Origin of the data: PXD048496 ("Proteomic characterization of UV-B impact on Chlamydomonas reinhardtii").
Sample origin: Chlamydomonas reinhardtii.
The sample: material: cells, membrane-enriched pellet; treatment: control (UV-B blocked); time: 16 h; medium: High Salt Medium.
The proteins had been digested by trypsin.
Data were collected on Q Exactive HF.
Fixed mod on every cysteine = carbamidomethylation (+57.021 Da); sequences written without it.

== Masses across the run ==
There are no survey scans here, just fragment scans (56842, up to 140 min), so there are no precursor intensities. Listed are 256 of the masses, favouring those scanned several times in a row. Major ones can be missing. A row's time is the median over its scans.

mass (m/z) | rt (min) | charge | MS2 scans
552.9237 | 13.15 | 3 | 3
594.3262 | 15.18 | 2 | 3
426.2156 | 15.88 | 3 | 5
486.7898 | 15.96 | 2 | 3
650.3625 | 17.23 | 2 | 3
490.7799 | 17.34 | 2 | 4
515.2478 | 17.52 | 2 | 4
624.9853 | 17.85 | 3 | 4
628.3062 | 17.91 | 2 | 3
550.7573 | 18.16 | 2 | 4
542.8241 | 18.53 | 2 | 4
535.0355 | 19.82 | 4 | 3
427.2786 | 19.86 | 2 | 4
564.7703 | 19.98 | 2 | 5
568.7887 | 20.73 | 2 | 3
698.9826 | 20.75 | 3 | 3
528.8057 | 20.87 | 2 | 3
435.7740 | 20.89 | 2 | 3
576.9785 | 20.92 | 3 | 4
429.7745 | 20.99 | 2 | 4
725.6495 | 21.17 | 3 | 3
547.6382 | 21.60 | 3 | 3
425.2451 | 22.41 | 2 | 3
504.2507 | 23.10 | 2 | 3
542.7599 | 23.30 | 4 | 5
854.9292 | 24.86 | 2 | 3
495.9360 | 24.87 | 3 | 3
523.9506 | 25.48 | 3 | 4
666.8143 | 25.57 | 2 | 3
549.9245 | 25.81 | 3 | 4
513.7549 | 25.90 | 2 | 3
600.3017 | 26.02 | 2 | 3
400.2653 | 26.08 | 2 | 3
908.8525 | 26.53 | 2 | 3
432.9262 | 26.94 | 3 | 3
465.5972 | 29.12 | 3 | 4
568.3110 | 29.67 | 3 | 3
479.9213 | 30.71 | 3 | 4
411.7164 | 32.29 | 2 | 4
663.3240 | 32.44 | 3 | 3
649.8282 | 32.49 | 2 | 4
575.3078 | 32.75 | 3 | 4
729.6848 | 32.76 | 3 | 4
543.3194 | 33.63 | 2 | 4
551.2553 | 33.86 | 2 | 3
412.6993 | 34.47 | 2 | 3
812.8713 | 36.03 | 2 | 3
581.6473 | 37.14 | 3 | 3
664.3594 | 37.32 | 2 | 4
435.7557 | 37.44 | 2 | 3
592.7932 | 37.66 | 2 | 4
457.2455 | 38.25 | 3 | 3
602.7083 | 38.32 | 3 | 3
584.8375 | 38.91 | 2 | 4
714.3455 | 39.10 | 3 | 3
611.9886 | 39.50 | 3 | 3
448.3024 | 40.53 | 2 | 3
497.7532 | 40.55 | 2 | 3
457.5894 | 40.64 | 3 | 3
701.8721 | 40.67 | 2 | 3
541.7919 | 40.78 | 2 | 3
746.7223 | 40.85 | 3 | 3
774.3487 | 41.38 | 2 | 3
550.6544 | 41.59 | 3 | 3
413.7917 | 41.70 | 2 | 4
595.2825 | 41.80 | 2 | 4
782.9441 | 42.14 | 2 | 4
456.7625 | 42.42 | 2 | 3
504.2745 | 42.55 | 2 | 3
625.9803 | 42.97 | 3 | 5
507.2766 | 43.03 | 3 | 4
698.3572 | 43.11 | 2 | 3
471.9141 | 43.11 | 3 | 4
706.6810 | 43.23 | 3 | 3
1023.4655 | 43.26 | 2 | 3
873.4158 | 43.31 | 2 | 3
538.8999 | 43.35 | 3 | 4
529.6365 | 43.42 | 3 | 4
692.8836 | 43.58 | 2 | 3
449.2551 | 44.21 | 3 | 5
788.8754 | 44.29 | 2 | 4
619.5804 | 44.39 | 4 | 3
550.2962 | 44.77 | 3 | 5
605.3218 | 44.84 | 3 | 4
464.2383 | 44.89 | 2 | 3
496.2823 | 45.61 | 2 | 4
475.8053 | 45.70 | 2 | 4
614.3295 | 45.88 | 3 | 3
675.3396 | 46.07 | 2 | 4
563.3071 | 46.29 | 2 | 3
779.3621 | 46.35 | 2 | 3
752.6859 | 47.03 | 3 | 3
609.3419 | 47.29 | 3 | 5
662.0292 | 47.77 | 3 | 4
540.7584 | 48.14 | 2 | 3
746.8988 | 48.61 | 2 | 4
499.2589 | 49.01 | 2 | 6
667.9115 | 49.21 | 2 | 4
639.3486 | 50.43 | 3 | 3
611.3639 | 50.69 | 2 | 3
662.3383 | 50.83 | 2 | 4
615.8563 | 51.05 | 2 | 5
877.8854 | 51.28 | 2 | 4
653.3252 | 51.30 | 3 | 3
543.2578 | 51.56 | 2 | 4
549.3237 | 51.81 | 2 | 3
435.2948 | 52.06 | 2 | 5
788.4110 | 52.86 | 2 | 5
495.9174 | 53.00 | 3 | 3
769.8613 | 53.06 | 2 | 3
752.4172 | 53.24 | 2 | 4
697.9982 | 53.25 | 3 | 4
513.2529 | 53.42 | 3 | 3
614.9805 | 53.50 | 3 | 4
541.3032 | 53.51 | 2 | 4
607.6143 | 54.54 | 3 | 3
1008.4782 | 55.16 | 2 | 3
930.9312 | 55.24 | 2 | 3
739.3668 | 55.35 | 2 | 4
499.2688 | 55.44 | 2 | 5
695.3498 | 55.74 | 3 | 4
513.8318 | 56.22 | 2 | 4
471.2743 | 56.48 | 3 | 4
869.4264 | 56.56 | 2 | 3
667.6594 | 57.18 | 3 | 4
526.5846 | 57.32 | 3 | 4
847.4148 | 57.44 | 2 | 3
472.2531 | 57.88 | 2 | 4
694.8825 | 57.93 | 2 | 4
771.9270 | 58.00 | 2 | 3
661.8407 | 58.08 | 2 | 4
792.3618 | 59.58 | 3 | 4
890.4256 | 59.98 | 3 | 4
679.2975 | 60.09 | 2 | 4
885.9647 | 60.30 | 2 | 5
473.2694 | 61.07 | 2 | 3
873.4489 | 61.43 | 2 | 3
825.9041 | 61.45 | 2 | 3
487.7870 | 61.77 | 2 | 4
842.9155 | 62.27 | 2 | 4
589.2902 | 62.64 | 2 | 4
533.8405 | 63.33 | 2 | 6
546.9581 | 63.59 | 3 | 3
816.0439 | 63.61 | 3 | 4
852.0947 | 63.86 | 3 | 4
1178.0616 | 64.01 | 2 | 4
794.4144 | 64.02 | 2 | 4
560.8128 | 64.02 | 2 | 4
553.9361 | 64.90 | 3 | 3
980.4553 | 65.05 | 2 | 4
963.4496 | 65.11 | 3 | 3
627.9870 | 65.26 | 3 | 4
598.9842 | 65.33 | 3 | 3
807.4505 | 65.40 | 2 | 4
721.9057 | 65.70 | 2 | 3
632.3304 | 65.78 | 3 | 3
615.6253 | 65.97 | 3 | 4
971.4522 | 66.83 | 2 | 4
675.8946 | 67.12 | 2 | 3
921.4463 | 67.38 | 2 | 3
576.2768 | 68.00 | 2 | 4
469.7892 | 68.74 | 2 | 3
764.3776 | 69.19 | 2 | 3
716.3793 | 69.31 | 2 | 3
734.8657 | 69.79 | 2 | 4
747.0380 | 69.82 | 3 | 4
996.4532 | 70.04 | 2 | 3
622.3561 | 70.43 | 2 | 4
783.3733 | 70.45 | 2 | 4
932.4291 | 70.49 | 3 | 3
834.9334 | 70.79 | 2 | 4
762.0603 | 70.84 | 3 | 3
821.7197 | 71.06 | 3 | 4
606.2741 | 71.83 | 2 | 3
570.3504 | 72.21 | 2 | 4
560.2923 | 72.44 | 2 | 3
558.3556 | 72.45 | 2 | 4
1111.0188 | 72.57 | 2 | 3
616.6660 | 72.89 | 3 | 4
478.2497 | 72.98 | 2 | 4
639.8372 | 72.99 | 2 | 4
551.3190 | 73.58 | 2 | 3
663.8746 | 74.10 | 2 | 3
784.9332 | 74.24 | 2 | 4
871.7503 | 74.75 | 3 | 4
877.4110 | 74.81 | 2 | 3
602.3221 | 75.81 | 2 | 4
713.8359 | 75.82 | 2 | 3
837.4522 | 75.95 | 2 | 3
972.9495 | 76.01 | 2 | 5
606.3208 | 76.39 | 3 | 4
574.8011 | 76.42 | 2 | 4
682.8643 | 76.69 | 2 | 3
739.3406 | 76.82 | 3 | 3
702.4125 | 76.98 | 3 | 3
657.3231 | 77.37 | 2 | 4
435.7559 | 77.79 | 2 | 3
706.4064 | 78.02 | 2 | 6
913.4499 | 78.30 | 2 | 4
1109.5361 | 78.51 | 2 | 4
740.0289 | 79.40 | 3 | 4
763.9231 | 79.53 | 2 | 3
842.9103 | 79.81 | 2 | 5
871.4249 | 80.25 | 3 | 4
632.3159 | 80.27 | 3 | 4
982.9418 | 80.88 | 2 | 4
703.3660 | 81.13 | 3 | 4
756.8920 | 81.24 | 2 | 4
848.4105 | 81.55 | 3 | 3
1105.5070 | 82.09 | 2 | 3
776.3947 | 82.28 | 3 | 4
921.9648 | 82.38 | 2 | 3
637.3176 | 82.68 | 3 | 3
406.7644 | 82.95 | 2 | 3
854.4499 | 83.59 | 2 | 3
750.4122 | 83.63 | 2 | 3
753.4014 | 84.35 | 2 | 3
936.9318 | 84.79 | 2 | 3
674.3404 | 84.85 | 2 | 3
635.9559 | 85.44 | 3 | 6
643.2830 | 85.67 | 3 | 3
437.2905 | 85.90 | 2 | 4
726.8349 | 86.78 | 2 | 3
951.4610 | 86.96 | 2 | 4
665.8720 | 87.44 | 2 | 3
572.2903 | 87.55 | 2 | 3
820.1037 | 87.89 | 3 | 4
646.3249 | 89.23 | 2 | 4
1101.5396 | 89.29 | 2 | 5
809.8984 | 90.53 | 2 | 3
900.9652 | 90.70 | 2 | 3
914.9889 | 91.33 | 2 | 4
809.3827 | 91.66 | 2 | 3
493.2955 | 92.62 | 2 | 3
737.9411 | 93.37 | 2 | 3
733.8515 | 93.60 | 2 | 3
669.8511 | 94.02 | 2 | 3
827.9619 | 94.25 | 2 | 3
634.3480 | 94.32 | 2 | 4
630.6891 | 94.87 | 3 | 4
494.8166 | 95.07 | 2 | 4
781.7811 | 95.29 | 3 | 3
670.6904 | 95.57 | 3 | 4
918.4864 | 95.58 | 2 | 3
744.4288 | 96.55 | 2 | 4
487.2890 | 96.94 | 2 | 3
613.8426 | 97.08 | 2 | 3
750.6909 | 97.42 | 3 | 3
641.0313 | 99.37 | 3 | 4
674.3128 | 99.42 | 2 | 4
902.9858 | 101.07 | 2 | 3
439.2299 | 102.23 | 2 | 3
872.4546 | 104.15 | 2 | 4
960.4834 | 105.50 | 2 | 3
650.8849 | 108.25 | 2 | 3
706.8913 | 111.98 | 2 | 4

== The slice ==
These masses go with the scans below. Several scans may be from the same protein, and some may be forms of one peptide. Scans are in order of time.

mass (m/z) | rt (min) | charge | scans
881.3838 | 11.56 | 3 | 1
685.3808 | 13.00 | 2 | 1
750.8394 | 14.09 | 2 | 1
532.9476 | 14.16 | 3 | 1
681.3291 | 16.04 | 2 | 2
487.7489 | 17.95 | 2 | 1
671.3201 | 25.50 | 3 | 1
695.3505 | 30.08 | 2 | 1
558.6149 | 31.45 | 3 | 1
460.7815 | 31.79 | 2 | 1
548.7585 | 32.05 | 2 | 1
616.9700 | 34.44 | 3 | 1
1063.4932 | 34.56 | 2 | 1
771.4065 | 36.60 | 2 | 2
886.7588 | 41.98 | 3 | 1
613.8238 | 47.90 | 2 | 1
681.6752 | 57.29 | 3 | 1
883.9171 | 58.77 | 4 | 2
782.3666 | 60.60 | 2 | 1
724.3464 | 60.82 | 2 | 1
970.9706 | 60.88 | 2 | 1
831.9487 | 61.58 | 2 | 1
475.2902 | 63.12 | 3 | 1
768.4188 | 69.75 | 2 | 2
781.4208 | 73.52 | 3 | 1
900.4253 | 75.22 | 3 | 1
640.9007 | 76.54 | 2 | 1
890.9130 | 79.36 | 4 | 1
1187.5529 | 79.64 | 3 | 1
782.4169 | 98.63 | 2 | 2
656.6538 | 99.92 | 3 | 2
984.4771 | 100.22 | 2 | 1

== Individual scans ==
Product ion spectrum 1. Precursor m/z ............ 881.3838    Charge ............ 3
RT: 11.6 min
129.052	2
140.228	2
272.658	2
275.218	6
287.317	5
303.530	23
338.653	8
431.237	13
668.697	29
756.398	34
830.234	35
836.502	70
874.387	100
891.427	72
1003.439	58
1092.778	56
Sequences that fit:
- (-17.03)-QQQQQHGGAGGNM(+15.99)SSQQAM(+15.99)LEQQR (confidence 0.60)
- something unlisted (confidence 0.40)
Source protein: ARID domain-containing protein (CHLRE_12g508050v5, A0A2K3D2T6), if the peptide is right
Fragment assignments: y7 (891.427) | b10 (1003.439) | y6-CH4SO (756.398) | y3 (431.237)

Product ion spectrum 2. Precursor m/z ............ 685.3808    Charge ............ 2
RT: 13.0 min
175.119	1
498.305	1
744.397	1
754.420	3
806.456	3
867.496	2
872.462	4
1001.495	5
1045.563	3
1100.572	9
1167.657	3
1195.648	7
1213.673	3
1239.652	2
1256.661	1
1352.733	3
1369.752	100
Sequences that fit:
- LRVEQQIQAER (confidence 0.99)
Source protein: AAA+ ATPase domain-containing protein (CHLRE_03g144967v5, A0A2K3DV76)
Fragment assignments: precursor (1369.752) | y9 (1100.572) | b10 (1195.648) | y8 (1001.495) | y7 (872.462) | b6 (754.420) | b7 (867.496) | y10-NH3 (1239.652) | y10 (1256.661) | y1 (175.119) | y6 (744.397) | b4 (498.305)

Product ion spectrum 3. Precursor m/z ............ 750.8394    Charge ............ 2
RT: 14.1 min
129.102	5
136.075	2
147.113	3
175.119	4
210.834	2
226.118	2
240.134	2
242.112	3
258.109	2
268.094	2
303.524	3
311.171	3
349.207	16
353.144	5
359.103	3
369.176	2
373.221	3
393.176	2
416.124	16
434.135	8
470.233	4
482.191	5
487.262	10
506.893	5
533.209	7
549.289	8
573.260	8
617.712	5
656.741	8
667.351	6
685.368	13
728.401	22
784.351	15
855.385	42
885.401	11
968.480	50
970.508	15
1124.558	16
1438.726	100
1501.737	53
Sequences that fit:
- (+27.99)-SCTGVLACHPQSR (confidence 0.85)
- something unlisted (confidence 0.15)
Source protein: ABC transporter domain-containing protein (CHLRE_01g023787v5, A0A2K3E6A7)
Fragment assignments: y8 (968.480) | y7 (855.385) | b4-H2O (416.124) | y10 (1124.558) | y6 (784.351) | y4 (487.262) | b4 (434.135) | b5 (533.209) | y1 (175.119) | y4-NH3 (470.233) | b3-H2O (359.103)

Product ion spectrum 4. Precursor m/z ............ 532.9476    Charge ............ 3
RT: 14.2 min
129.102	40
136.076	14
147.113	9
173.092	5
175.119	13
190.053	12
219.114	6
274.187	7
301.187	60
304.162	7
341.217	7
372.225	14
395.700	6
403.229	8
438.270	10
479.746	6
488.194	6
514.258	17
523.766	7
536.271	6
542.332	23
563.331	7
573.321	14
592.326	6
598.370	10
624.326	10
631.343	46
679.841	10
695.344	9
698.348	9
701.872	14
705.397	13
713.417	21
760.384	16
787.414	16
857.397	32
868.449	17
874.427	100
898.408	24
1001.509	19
Sequences that fit:
- LKDEKDYYGLAPGK (confidence 0.90)
Source protein: glutamine--tRNA ligase (CHLRE_14g614900v5, A0A2K3CXL9)
Fragment assignments: b7-H2O (874.427) | y3 (301.187) | y1-H2O (129.102) | y6 (542.332) | y8 (868.449) | y4 (372.225) | imm. Y (136.076) | y7 (705.397) | y1 (147.113)

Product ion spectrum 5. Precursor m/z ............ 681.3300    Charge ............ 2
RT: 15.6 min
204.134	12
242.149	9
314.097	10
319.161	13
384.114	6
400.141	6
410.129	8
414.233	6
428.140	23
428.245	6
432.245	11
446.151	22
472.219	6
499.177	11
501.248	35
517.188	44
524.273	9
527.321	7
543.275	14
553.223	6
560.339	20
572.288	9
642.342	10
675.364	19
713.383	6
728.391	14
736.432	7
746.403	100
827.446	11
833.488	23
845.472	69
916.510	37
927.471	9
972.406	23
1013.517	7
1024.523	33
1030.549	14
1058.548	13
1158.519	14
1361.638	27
Sequences that fit:
- (+27.99)-TSDNAVADKIDGK (confidence 0.90)
Source protein: Flagellar associated protein (CHLRE_02g081050v5, A0A2K3E0J7)
Fragment assignments: y7 (746.403) | y8 (845.472) | b5 (517.188) | y9 (916.510) | b4-H2O (428.140) | b4 (446.151) | y5 (560.339) | y6 (675.364) | y10 (1030.549) | y7-H2O (728.391) | b11 (1158.519) | y3 (319.161) | y2 (204.134) | y4 (432.245) | b5-H2O (499.177) | b3-H2O (314.097) | int. AVA (242.149) | y10-NH3 (1013.517) | y4-H2O (414.233)

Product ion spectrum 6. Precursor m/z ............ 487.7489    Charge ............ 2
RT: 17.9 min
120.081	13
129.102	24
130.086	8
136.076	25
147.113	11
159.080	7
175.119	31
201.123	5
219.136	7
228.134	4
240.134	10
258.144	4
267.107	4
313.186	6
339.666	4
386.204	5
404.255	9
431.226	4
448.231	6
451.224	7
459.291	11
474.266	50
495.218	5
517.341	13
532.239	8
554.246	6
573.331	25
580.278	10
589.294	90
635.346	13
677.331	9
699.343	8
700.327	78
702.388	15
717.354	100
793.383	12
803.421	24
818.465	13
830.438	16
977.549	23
Sequences that fit:
- GSLQDALDR (confidence 0.95)
Source protein: Protein kinase domain-containing protein (CHLRE_02g117050v5, A0A2K3E3D1)
Fragment assignments: y6 (717.354) | y5 (589.294) | y6-NH3 (700.327) | y4 (474.266) | y1 (175.119) | y7 (830.438) | b3-H2O (240.134) | y6-H2O (699.343) | b4 (386.204) | int. SL (201.123) | b3 (258.144)

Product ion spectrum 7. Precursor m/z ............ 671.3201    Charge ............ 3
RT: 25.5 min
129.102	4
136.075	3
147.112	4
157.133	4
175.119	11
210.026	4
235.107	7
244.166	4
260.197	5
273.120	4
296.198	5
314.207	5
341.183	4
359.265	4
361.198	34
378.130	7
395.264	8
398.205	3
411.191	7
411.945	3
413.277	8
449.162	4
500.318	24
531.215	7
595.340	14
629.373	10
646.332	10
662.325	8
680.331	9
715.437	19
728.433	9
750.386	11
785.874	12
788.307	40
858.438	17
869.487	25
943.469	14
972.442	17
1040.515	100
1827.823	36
Sequences that fit:
- LAAADSDRGDPPEAVADWR (confidence 0.90)
Source protein: ARID domain-containing protein (CHLRE_12g508050v5, A0A2K3D2T6)
Fragment assignments: y9 (1040.515) | y17 (1827.823) | y2 (361.198) | b10 (972.442) | y8 (943.469) | y14²⁺ (785.874) | y1 (175.119) | y5 (646.332) | a2 (157.133)

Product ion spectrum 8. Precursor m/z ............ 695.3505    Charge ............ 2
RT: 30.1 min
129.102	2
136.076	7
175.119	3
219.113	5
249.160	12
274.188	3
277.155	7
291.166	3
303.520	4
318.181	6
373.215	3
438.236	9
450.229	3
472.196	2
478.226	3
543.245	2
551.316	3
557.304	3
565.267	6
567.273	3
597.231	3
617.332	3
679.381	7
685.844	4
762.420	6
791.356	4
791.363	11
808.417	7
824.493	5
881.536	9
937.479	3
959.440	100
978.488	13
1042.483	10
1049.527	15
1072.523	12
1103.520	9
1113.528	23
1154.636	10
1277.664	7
Sequences that fit:
- FAVLPAPEDSSTR (confidence 0.90)
Source protein: protein disulfide-isomerase (CHLRE_07g326600v5, A0A2K3DJK2)
Fragment assignments: y9 (959.440) | y10 (1072.523) | b3 (318.181) | y5 (565.267) | b2 (219.113) | y7 (791.356) | y4 (450.229) | y1 (175.119)

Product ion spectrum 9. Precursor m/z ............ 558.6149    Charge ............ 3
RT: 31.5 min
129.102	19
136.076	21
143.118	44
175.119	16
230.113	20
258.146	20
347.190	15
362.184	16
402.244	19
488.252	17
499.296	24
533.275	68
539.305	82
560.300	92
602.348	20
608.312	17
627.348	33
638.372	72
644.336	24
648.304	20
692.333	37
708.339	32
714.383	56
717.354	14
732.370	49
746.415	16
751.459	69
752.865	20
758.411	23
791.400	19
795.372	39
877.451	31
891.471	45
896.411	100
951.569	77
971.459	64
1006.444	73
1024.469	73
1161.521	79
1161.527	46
Sequences that fit:
- AVTQLHQTFDWAEK (confidence 0.99)
Source protein: AAA+ ATPase domain-containing protein (CHLRE_03g144967v5, A0A2K3DV76)
Fragment assignments: y7 (896.411) | y8 (1024.469) | y4 (533.275) | y9 (1161.527) | a2 (143.118) | y6 (795.372) | y2-H2O (258.146) | y5 (648.304) | y1-H2O (129.102) | y3 (347.190)

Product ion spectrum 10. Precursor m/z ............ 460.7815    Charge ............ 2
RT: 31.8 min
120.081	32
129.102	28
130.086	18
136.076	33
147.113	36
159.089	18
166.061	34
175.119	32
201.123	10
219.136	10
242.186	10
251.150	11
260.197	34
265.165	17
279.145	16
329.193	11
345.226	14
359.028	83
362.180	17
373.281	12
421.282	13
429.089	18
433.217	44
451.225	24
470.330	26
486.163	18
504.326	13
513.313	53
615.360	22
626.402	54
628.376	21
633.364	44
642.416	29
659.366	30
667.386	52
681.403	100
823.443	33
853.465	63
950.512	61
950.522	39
Sequences that fit:
- (+27.99)-HLTAPLLK (confidence 0.90)
Source protein: ARID domain-containing protein (CHLRE_12g508050v5, A0A2K3D2T6)
Fragment assignments: b4-H2O (433.217) | y1 (147.113) | b1 (166.061) | y2 (260.197) | y6 (642.416) | y1-H2O (129.102) | y4 (470.330) | b4 (451.225) | y1-NH3 (130.086) | b3-H2O (362.180) | b2 (279.145) | y3 (373.281) | a2 (251.150) | y2-H2O (242.186)

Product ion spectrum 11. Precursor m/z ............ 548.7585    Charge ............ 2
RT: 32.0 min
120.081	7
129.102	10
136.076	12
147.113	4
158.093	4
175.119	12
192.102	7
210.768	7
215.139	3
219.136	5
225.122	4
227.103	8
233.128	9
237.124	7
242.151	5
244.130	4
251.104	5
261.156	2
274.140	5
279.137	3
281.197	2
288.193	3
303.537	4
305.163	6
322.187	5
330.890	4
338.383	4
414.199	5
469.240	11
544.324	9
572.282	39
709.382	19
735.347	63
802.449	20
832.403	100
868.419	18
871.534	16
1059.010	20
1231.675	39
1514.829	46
Sequences that fit:
- YTPYSYFR (confidence 0.98)
Source protein: 5'-nucleotidase (CHLRE_13g573150v5, A0A2K3CZW1)
Fragment assignments: y6 (832.403) | y5 (735.347) | y4 (572.282) | imm. Y (136.076) | y1 (175.119) | imm. F (120.081) | a2 (237.124) | y2-NH3 (305.163) | y2 (322.187) | int. YS (251.104) | y1-NH3 (158.093)

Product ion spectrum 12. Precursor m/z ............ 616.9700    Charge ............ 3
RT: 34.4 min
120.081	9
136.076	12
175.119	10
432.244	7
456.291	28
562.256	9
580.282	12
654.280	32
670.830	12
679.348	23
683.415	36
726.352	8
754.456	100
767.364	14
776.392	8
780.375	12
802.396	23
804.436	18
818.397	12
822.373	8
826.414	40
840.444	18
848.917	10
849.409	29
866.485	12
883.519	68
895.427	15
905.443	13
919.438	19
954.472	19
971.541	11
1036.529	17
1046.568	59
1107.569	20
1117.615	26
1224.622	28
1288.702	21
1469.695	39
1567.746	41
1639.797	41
Sequences that fit:
- THQSAELQQFVQNYR (confidence 0.99)
Source protein: Protein kinase domain-containing protein (CHLRE_11g481000v5, A0A2K3D8P8)
Fragment assignments: y6 (826.414) | b6 (654.280) | y5 (679.348) | y7 (954.472) | b8 (895.427) | b7 (767.364) | imm. Y (136.076) | y4 (580.282) | y1 (175.119) | imm. F (120.081)

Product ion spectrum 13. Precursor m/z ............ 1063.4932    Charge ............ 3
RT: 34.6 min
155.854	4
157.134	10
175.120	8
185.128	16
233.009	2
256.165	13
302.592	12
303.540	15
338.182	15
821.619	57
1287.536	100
Sequences that fit:
- ALASTGLSASDVNYVNAHATSTQAGDM(+15.99)AEYR selected as M+1 (confidence 0.60)
- something unlisted (confidence 0.40)
Source protein: 3-oxoacyl-[acyl-carrier-protein] synthase (CHLRE_07g335300v5, A8JCK1), if the peptide is right
Fragment assignments: y24²⁺ (1287.536) | b2 (185.128) | y2 (338.182) | b3 (256.165) | a2 (157.134) | y1 (175.120)

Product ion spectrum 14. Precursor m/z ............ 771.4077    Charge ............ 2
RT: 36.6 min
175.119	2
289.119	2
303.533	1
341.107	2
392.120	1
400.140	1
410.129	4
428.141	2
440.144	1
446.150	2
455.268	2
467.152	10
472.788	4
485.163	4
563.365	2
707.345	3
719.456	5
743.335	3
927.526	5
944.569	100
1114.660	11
Sequences that fit:
- (-17.03)-QDNSGIPQGVFIKR (confidence 0.99)
Source protein: RIB72 protein (CHLRE_02g091700v5, Q8LKK4)
Fragment assignments: y8 (944.569) | b5-H2O (467.152) | y6 (719.456) | b5 (485.163) | b4-H2O (410.129) | y8²⁺ (472.788) | b4 (428.141) | b3 (341.107) | y4 (563.365) | y1 (175.119)

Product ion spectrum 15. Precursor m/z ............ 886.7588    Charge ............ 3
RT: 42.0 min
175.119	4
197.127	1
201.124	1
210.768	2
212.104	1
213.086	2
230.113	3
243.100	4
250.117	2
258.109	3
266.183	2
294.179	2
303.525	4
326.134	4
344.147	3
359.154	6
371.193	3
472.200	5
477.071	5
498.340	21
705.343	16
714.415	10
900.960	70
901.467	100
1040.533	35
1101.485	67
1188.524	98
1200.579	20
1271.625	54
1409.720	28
Sequences that fit:
- (+42.01)-AETQEEQPPVVHADGAAGDTDLPLR (confidence 0.90)
Source protein: ARID domain-containing protein (CHLRE_12g508050v5, A0A2K3D2T6)
Fragment assignments: y18²⁺ 13C (901.467) | y18²⁺ (900.960) | y13 (1271.625) | y4 (498.340) | y12 (1200.579) | y6 (714.415) | int. ETQ (359.154) | b4 (472.200) | b3-H2O (326.134) | y1 (175.119) | b2 (243.100) | b3 (344.147) | int. PPV (294.179)

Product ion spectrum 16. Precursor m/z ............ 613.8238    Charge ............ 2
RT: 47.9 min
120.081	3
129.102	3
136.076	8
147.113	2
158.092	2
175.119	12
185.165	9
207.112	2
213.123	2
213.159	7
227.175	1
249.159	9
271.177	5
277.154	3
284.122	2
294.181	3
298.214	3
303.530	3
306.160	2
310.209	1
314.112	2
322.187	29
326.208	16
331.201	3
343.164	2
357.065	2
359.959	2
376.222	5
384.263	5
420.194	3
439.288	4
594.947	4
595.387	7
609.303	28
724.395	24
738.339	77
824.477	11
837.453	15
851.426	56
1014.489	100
Sequences that fit:
- VLYIEATDFR (confidence 0.99)
Source protein: glutamine--tRNA ligase (CHLRE_14g614900v5, A0A2K3CXL9)
Fragment assignments: y8 (1014.489) | y6 (738.339) | y7 (851.426) | y2 (322.187) | y5 (609.303) | y1 (175.119) | a2 (185.165) | int. LY-CO (249.159) | imm. Y (136.076) | b2 (213.159) | b3 (376.222) | int. LY (277.154) | imm. F (120.081) | y1-NH3 (158.092)

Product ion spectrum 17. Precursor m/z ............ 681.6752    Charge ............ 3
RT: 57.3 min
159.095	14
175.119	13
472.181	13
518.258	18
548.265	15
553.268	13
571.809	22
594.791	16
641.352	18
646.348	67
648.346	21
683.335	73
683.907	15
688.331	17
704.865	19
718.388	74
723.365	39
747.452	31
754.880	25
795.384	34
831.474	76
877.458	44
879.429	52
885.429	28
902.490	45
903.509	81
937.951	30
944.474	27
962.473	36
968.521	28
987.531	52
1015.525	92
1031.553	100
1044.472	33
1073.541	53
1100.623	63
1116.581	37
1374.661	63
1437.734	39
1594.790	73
Sequences that fit:
- ALGDAGLAWDGQEIKDLDR (confidence 0.90)
Source protein: 3-oxoacyl-[acyl-carrier-protein] synthase (CHLRE_07g335300v5, A8JCK1)
Fragment assignments: y5 (646.348) | y11 (1374.661) | y9 (1073.541) | b17²⁺ (877.458) | y12²⁺ (723.365) | b15-NH3²⁺ (754.880) | y4 (518.258) | y10²⁺ (594.791) | y1 (175.119)

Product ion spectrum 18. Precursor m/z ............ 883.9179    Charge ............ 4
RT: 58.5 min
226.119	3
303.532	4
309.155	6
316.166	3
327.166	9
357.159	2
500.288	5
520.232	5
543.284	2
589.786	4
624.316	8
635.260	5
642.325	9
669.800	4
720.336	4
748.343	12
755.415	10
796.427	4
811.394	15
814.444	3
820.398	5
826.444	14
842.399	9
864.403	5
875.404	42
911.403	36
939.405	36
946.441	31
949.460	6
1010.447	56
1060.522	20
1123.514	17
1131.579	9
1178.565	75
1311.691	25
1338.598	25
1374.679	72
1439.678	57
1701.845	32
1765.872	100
Sequences that fit:
- VVLSSAAQCPAAQATCGAPASPVCPAVYLDCQGR (confidence 0.60)
- something unlisted (confidence 0.40)
Source protein: Flagellar associated protein (CHLRE_02g081050v5, A0A2K3E0J7), if the peptide is right
Fragment assignments: y10 (1178.565) | y7 (911.403) | y11 (1338.598) | y6 (748.343) | int. APAS (327.166) | int. PVCPAV (624.316) | y4 (520.232) | y5 (635.260) | y11²⁺ (669.800) | y10²⁺ (589.786) | int. GAP (226.119) | int. PVC (357.159)

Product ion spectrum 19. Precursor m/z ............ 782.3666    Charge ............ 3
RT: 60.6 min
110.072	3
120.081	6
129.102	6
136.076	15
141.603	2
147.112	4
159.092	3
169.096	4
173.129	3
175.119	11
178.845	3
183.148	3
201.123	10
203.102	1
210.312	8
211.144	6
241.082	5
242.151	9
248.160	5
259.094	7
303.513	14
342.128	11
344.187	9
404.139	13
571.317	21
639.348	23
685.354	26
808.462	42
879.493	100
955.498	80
Sequences that fit: none found

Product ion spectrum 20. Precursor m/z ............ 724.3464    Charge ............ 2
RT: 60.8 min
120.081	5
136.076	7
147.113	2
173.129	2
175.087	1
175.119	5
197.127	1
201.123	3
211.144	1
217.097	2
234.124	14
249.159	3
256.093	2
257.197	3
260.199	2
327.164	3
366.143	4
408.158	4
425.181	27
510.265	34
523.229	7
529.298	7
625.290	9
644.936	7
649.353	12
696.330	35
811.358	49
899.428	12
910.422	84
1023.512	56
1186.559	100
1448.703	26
Sequences that fit:
- NFYLVDADSFTR (confidence 0.99)
Source protein: RIB72 protein (CHLRE_02g091700v5, Q8LKK4)
Fragment assignments: y10 (1186.559) | y8 (910.422) | y9 (1023.512) | y7 (811.358) | y6 (696.330) | y4 (510.265) | b3 (425.181) | a2 (234.124) | y5 (625.290) | imm. Y (136.076) | y1 (175.119) | imm. F (120.081) | b3-NH3 (408.158)

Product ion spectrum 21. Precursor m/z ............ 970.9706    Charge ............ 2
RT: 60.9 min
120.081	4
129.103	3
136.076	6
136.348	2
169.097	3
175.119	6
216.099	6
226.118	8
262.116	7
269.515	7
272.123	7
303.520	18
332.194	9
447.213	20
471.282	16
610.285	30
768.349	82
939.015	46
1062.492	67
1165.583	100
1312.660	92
Sequences that fit:
- EAAANTAFNAIVSAYN(+0.98)ANK (confidence 0.75)
- EAAANTAFNAIVSAYNAN(+0.98)K (confidence 0.15)
Source protein: Flagellar associated protein (CHLRE_02g081050v5, A0A2K3E0J7)
Fragment assignments (best match): y11 (1165.583) | y12 (1312.660) | y7 (768.349) | y5 (610.285) | y4 (447.213) | y3 (332.194) | b3 (272.123) | int. FN (262.116) | int. NT (216.099) | imm. Y (136.076) | imm. F (120.081) | y1-H2O (129.103)

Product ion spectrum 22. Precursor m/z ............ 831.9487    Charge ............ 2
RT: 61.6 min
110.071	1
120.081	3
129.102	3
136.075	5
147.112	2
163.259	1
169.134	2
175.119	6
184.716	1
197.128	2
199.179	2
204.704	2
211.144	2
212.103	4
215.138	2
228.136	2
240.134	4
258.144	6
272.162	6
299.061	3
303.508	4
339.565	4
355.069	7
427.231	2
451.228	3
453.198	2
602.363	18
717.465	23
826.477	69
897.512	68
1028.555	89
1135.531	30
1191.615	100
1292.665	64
Sequences that fit:
- VGTLTYMAPEVLVNR (confidence 0.99)
Source protein: Protein kinase domain-containing protein (CHLRE_11g481000v5, A0A2K3D8P8)
Fragment assignments: y10 (1191.615) | y9 (1028.555) | y7 (826.477) | y8 (897.512) | y11 (1292.665) | y1 (175.119) | b3 (258.144) | int. GTL (272.162) | imm. Y (136.075) | b3-H2O (240.134) | a2 (129.102) | int. TL (215.138) | int. TL-H2O (197.128)

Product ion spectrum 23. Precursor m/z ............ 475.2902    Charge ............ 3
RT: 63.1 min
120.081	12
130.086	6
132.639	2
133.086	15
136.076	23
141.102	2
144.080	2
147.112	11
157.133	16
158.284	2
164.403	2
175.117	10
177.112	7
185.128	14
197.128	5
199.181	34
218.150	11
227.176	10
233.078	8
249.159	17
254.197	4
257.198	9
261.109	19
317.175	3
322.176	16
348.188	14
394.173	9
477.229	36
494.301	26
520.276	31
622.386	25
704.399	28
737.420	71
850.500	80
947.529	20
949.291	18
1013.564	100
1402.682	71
Sequences that fit:
- LLALYLDKYIAK (confidence 0.99)
Source protein: AAA+ ATPase domain-containing protein (CHLRE_03g144967v5, A0A2K3DV76)
Fragment assignments: y8 (1013.564) | y7 (850.500) | y6 (737.420) | a2 (199.181) | int. YLDK (520.276) | y4 (494.301) | y5 (622.386) | imm. Y (136.076) | int. LA-CO (157.133) | int. ALY (348.188) | int. LA (185.128) | y1 (147.112) | y2 (218.150) | b2 (227.176) | y1-NH3 (130.086)

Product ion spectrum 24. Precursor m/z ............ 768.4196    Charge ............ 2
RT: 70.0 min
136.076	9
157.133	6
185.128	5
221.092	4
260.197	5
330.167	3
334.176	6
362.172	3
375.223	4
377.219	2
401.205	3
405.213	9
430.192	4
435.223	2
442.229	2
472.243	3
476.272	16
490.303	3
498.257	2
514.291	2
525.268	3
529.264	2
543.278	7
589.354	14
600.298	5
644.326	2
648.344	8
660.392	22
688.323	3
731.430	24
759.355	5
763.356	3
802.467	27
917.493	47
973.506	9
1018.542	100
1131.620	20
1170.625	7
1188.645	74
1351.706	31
Sequences that fit:
- ALYGLTDAAALTDLK (confidence 0.99)
Source protein: Flagellar associated protein (CHLRE_02g081050v5, A0A2K3E0J7)
Fragment assignments: y10 (1018.542) | y12 (1188.645) | y9 (917.493) | y13 (1351.706) | y8 (802.467) | y7 (731.430) | y6 (660.392) | y11 (1131.620) | y4 (476.272) | y5 (589.354) | imm. Y (136.076) | b4 (405.213) | a2 (157.133) | int. LYG (334.176) | y2 (260.197) | b2 (185.128) | int. YG (221.092) | y3 (375.223) | int. LTDA (401.205) | int. LTD (330.167) | a4 (377.219) | int. YGLT (435.223)

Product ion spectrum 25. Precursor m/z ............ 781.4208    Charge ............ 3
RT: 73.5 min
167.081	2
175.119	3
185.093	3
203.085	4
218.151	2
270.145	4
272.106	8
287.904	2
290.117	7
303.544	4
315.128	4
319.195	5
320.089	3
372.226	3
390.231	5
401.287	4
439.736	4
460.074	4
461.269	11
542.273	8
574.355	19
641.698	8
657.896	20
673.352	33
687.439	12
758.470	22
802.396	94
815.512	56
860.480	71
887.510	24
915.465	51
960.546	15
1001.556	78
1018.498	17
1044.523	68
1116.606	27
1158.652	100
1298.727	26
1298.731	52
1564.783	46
Sequences that fit:
- KSSADAIEIEPSINEALLAATAK (confidence 0.99)
Source protein: AAA+ ATPase domain-containing protein (CHLRE_03g144967v5, A0A2K3DV76)
Fragment assignments: b8 (802.396) | y10 (1001.556) | b10 (1044.523) | y13 (1298.731) | b9 (915.465) | b7 (673.352) | y9 (887.510) | y8 (758.470) | y6 (574.355) | y7 (687.439) | y5 (461.269) | y3 (319.195) | y4 (390.231) | int. NEA (315.128) | y4-H2O (372.226) | int. PS (185.093) | y2 (218.151) | int. PS-H2O (167.081)

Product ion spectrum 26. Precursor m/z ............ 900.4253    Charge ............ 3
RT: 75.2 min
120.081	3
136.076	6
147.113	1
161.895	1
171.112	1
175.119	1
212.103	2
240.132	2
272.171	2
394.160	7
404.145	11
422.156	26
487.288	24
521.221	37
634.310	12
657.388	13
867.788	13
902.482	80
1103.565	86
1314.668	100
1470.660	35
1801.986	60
Sequences that fit:
- (+27.99)-ETYVLYQCGTAAPNPADYGLPAATK (confidence 0.35)
- something unlisted (confidence 0.65)
Source protein: Flagellar associated protein (CHLRE_02g081050v5, A0A2K3E0J7), if the peptide is right
Fragment assignments: y13 (1314.668) | y11 (1103.565) | b4 (521.221) | b3 (422.156) | y5 (487.288) | y7 (657.388) | b5 (634.310) | b3-H2O (404.145) | a3 (394.160) | imm. Y (136.076) | int. PN (212.103) | int. AAP (240.132) | int. GL (171.112) | y1 (147.113)

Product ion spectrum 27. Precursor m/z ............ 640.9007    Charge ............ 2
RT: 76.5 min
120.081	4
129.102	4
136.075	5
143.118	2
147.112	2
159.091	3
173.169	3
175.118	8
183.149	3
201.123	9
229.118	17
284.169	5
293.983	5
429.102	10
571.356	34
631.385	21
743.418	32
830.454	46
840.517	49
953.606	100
Sequences that fit:
- VEVLGLVPSIVR (confidence 0.90)
Source protein: AMP-dependent synthetase/ligase domain-containing protein (CHLRE_17g726700v5, A0A2K3CQN8)
Fragment assignments: y9 (953.606) | y8 (840.517) | y5 (571.356) | b2 (229.118) | a2 (201.123) | y1 (175.118)

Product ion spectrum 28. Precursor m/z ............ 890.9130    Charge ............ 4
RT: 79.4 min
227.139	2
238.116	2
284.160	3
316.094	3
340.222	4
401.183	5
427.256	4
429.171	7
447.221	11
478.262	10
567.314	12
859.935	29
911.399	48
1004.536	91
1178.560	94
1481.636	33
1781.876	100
Sequences that fit:
- (+27.99)-VVLSSAAQCPAAQATCGAPASPVCPAVYLDCQGR (confidence 0.40)
- something unlisted (confidence 0.60)
Source protein: Flagellar associated protein (CHLRE_02g081050v5, A0A2K3E0J7), if the peptide is right
Fragment assignments: y10 (1178.560) | y7 (911.399) | b6-H2O (567.314) | b4 (427.256) | b3 (340.222) | int. SPV (284.160) | b2 (227.139)

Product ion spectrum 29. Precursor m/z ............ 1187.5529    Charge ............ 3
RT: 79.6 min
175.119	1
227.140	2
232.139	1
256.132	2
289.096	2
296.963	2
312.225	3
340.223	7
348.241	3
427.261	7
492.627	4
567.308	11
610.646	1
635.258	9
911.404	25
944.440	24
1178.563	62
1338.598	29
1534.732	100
Sequences that fit:
- (+27.99)-VVLSSAAQCPAAQATCGAPASPVCPAVYLDCQGR (confidence 0.40)
- something unlisted (confidence 0.60)
Source protein: Flagellar associated protein (CHLRE_02g081050v5, A0A2K3E0J7), if the peptide is right
Fragment assignments: y13 (1534.732) | y10 (1178.563) | y11 (1338.598) | y7 (911.404) | b9 (944.440) | b6-H2O (567.308) | y5 (635.258) | b4 (427.261) | b3 (340.223) | a3 (312.225) | int. QC (289.096) | int. PAS (256.132) | b2 (227.140) | y2 (232.139) | y1 (175.119)

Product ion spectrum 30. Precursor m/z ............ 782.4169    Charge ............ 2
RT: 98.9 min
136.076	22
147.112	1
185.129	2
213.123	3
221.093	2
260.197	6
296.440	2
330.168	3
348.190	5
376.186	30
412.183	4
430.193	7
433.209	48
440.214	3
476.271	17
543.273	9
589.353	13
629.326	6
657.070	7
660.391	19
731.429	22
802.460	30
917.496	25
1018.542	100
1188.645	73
Relative to scan 24, this peptide measures about 27.99 Da heavier. The peaks in common include that scan's y4, y5, y6, y7, y8, y9, y10 and y12. Shifted by that mass: scan 24's b2 to 213.123, b4 to 433.209.
Sequences that fit:
- (+27.99)-ALYGLTDAAALTDLK (confidence 0.90)
Source protein: Flagellar associated protein (CHLRE_02g081050v5, A0A2K3E0J7)
Fragment assignments: y10 (1018.542) | y12 (1188.645) | b4 (433.209) | y8 (802.460) | b3 (376.186) | y9 (917.496) | y7 (731.429) | imm. Y (136.076) | y6 (660.391) | y4 (476.271) | y5 (589.353) | b6-H2O (629.326) | y2 (260.197) | a3 (348.190) | b2 (213.123) | int. LTD (330.168) | a2 (185.129) | int. YG (221.093) | y1 (147.112)

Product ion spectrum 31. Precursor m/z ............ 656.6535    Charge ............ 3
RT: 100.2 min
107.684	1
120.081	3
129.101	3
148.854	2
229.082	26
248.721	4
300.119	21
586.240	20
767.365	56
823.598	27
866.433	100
Sequences that fit:
- (+27.99)-EAAANTAFNAIVSAYNANK (confidence 0.40)
- something unlisted (confidence 0.60)
Source protein: Flagellar associated protein (CHLRE_02g081050v5, A0A2K3E0J7), if the peptide is right
Fragment assignments: y8 (866.433) | y7 (767.365) | b2 (229.082) | b3 (300.119) | b6 (586.240) | imm. F (120.081) | y1-H2O (129.101)

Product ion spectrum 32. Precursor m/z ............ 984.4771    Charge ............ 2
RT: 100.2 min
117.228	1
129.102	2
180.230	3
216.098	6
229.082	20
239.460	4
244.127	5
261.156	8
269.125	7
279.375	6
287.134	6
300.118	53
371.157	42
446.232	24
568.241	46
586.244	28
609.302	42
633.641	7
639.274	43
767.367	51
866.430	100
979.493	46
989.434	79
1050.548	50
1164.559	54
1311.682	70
Sequences that fit:
- (+27.99)-EAAANTAFNAIVSAYNANK (confidence 0.90)
Source protein: Flagellar associated protein (CHLRE_02g081050v5, A0A2K3E0J7)
Fragment assignments: y8 (866.430) | b10 (989.434) | y12 (1311.682) | b3 (300.118) | y7 (767.367) | y10 (1050.548) | b6-H2O (568.241) | b7-H2O (639.274) | b4 (371.157) | y5 (609.302) | b6 (586.244) | y4 (446.232) | b2 (229.082) | y2 (261.156) | int. ANT-H2O (269.125) | int. ANT (287.134) | int. NT (216.098) | y2-NH3 (244.127) | y1-H2O (129.102)

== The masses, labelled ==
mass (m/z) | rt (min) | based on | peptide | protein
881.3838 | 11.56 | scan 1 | (-17.03)-QQQQQHGGAGGNM(+15.99)SSQQAM(+15.99)LEQQR (uncertain) | ARID domain-containing protein (A0A2K3D2T6), if the peptide is right
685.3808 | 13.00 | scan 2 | LRVEQQIQAER | AAA+ ATPase domain-containing protein (A0A2K3DV76)
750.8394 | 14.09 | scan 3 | (+27.99)-SCTGVLACHPQSR | ABC transporter domain-containing protein (A0A2K3E6A7)
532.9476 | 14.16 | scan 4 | LKDEKDYYGLAPGK | glutamine--tRNA ligase (A0A2K3CXL9)
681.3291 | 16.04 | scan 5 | (+27.99)-TSDNAVADKIDGK | Flagellar associated protein (A0A2K3E0J7)
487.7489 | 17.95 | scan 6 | GSLQDALDR | Protein kinase domain-containing protein (A0A2K3E3D1)
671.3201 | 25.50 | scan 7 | LAAADSDRGDPPEAVADWR | ARID domain-containing protein (A0A2K3D2T6)
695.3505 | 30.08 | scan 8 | FAVLPAPEDSSTR | protein disulfide-isomerase (A0A2K3DJK2)
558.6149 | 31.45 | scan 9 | AVTQLHQTFDWAEK | AAA+ ATPase domain-containing protein (A0A2K3DV76)
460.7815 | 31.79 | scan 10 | (+27.99)-HLTAPLLK | ARID domain-containing protein (A0A2K3D2T6)
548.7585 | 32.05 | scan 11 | YTPYSYFR | 5'-nucleotidase (A0A2K3CZW1)
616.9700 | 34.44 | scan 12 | THQSAELQQFVQNYR | Protein kinase domain-containing protein (A0A2K3D8P8)
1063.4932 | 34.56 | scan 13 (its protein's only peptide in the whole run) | ALASTGLSASDVNYVNAHATSTQAGDM(+15.99)AEYR selected as M+1 (uncertain) | 3-oxoacyl-[acyl-carrier-protein] synthase (A8JCK1), if the peptide is right (rests on one peptide)
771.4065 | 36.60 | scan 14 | (-17.03)-QDNSGIPQGVFIKR | RIB72 protein (Q8LKK4)
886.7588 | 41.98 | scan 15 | (+42.01)-AETQEEQPPVVHADGAAGDTDLPLR | ARID domain-containing protein (A0A2K3D2T6)
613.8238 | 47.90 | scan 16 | VLYIEATDFR | glutamine--tRNA ligase (A0A2K3CXL9)
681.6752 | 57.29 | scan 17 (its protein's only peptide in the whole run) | ALGDAGLAWDGQEIKDLDR | 3-oxoacyl-[acyl-carrier-protein] synthase (A8JCK1) (rests on one peptide)
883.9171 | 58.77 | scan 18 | VVLSSAAQCPAAQATCGAPASPVCPAVYLDCQGR (uncertain) | Flagellar associated protein (A0A2K3E0J7), if the peptide is right
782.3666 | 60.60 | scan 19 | not assigned | -
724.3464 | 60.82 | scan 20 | NFYLVDADSFTR | RIB72 protein (Q8LKK4)
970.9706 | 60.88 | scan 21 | EAAANTAFNAIVSAYN(+0.98)ANK (site uncertain) | Flagellar associated protein (A0A2K3E0J7)
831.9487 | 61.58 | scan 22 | VGTLTYMAPEVLVNR | Protein kinase domain-containing protein (A0A2K3D8P8)
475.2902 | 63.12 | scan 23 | LLALYLDKYIAK | AAA+ ATPase domain-containing protein (A0A2K3DV76)
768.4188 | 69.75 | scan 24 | ALYGLTDAAALTDLK | Flagellar associated protein (A0A2K3E0J7)
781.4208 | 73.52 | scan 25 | KSSADAIEIEPSINEALLAATAK | AAA+ ATPase domain-containing protein (A0A2K3DV76)
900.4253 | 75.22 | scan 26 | (+27.99)-ETYVLYQCGTAAPNPADYGLPAATK (only a guess) | Flagellar associated protein (A0A2K3E0J7), if the peptide is right
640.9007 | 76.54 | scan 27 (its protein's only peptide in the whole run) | VEVLGLVPSIVR | AMP-dependent synthetase/ligase domain-containing protein (A0A2K3CQN8) (rests on one peptide)
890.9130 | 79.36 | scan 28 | (+27.99)-VVLSSAAQCPAAQATCGAPASPVCPAVYLDCQGR (only a guess) | Flagellar associated protein (A0A2K3E0J7), if the peptide is right
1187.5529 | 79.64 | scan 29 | (+27.99)-VVLSSAAQCPAAQATCGAPASPVCPAVYLDCQGR (only a guess) | Flagellar associated protein (A0A2K3E0J7), if the peptide is right
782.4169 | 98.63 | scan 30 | (+27.99)-ALYGLTDAAALTDLK | Flagellar associated protein (A0A2K3E0J7)
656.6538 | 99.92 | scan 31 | (+27.99)-EAAANTAFNAIVSAYNANK (only a guess) | Flagellar associated protein (A0A2K3E0J7), if the peptide is right
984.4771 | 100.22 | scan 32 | (+27.99)-EAAANTAFNAIVSAYNANK | Flagellar associated protein (A0A2K3E0J7)

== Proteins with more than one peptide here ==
- Scans 2, 9, 23 and 25: 4 peptides of AAA+ ATPase domain-containing protein (CHLRE_03g144967v5, A0A2K3DV76). These scans cover residues 167-177, 394-407, 489-500 and 528-550 of its 621 residues.
- Scans 4 and 16: 2 peptides of glutamine--tRNA ligase (CHLRE_14g614900v5, A0A2K3CXL9). These scans cover residues 633-656 of its 806 residues.
- Scans 5, 21, 24, 30 and 32: 3 peptides of Flagellar associated protein (CHLRE_02g081050v5, A0A2K3E0J7). These scans cover residues 165-177, 218-236 and 358-372 of its 529 residues. Scans 18, 26, 28, 29 and 31 may belong here too.
- Scans 7, 10 and 15: 3 peptides of ARID domain-containing protein (CHLRE_12g508050v5, A0A2K3D2T6). These scans cover residues 2-26, 376-394 and 770-777 of its 1663 residues. Scan 1 may belong here too.
- Scans 12 and 22: 2 peptides of Protein kinase domain-containing protein (CHLRE_11g481000v5, A0A2K3D8P8). These scans cover residues 171-185 and 351-365 of its 365 residues.
- Scans 14 and 20: 2 peptides of RIB72 protein (CHLRE_02g091700v5, Q8LKK4). These scans cover residues 137-150 and 178-189 of its 635 residues.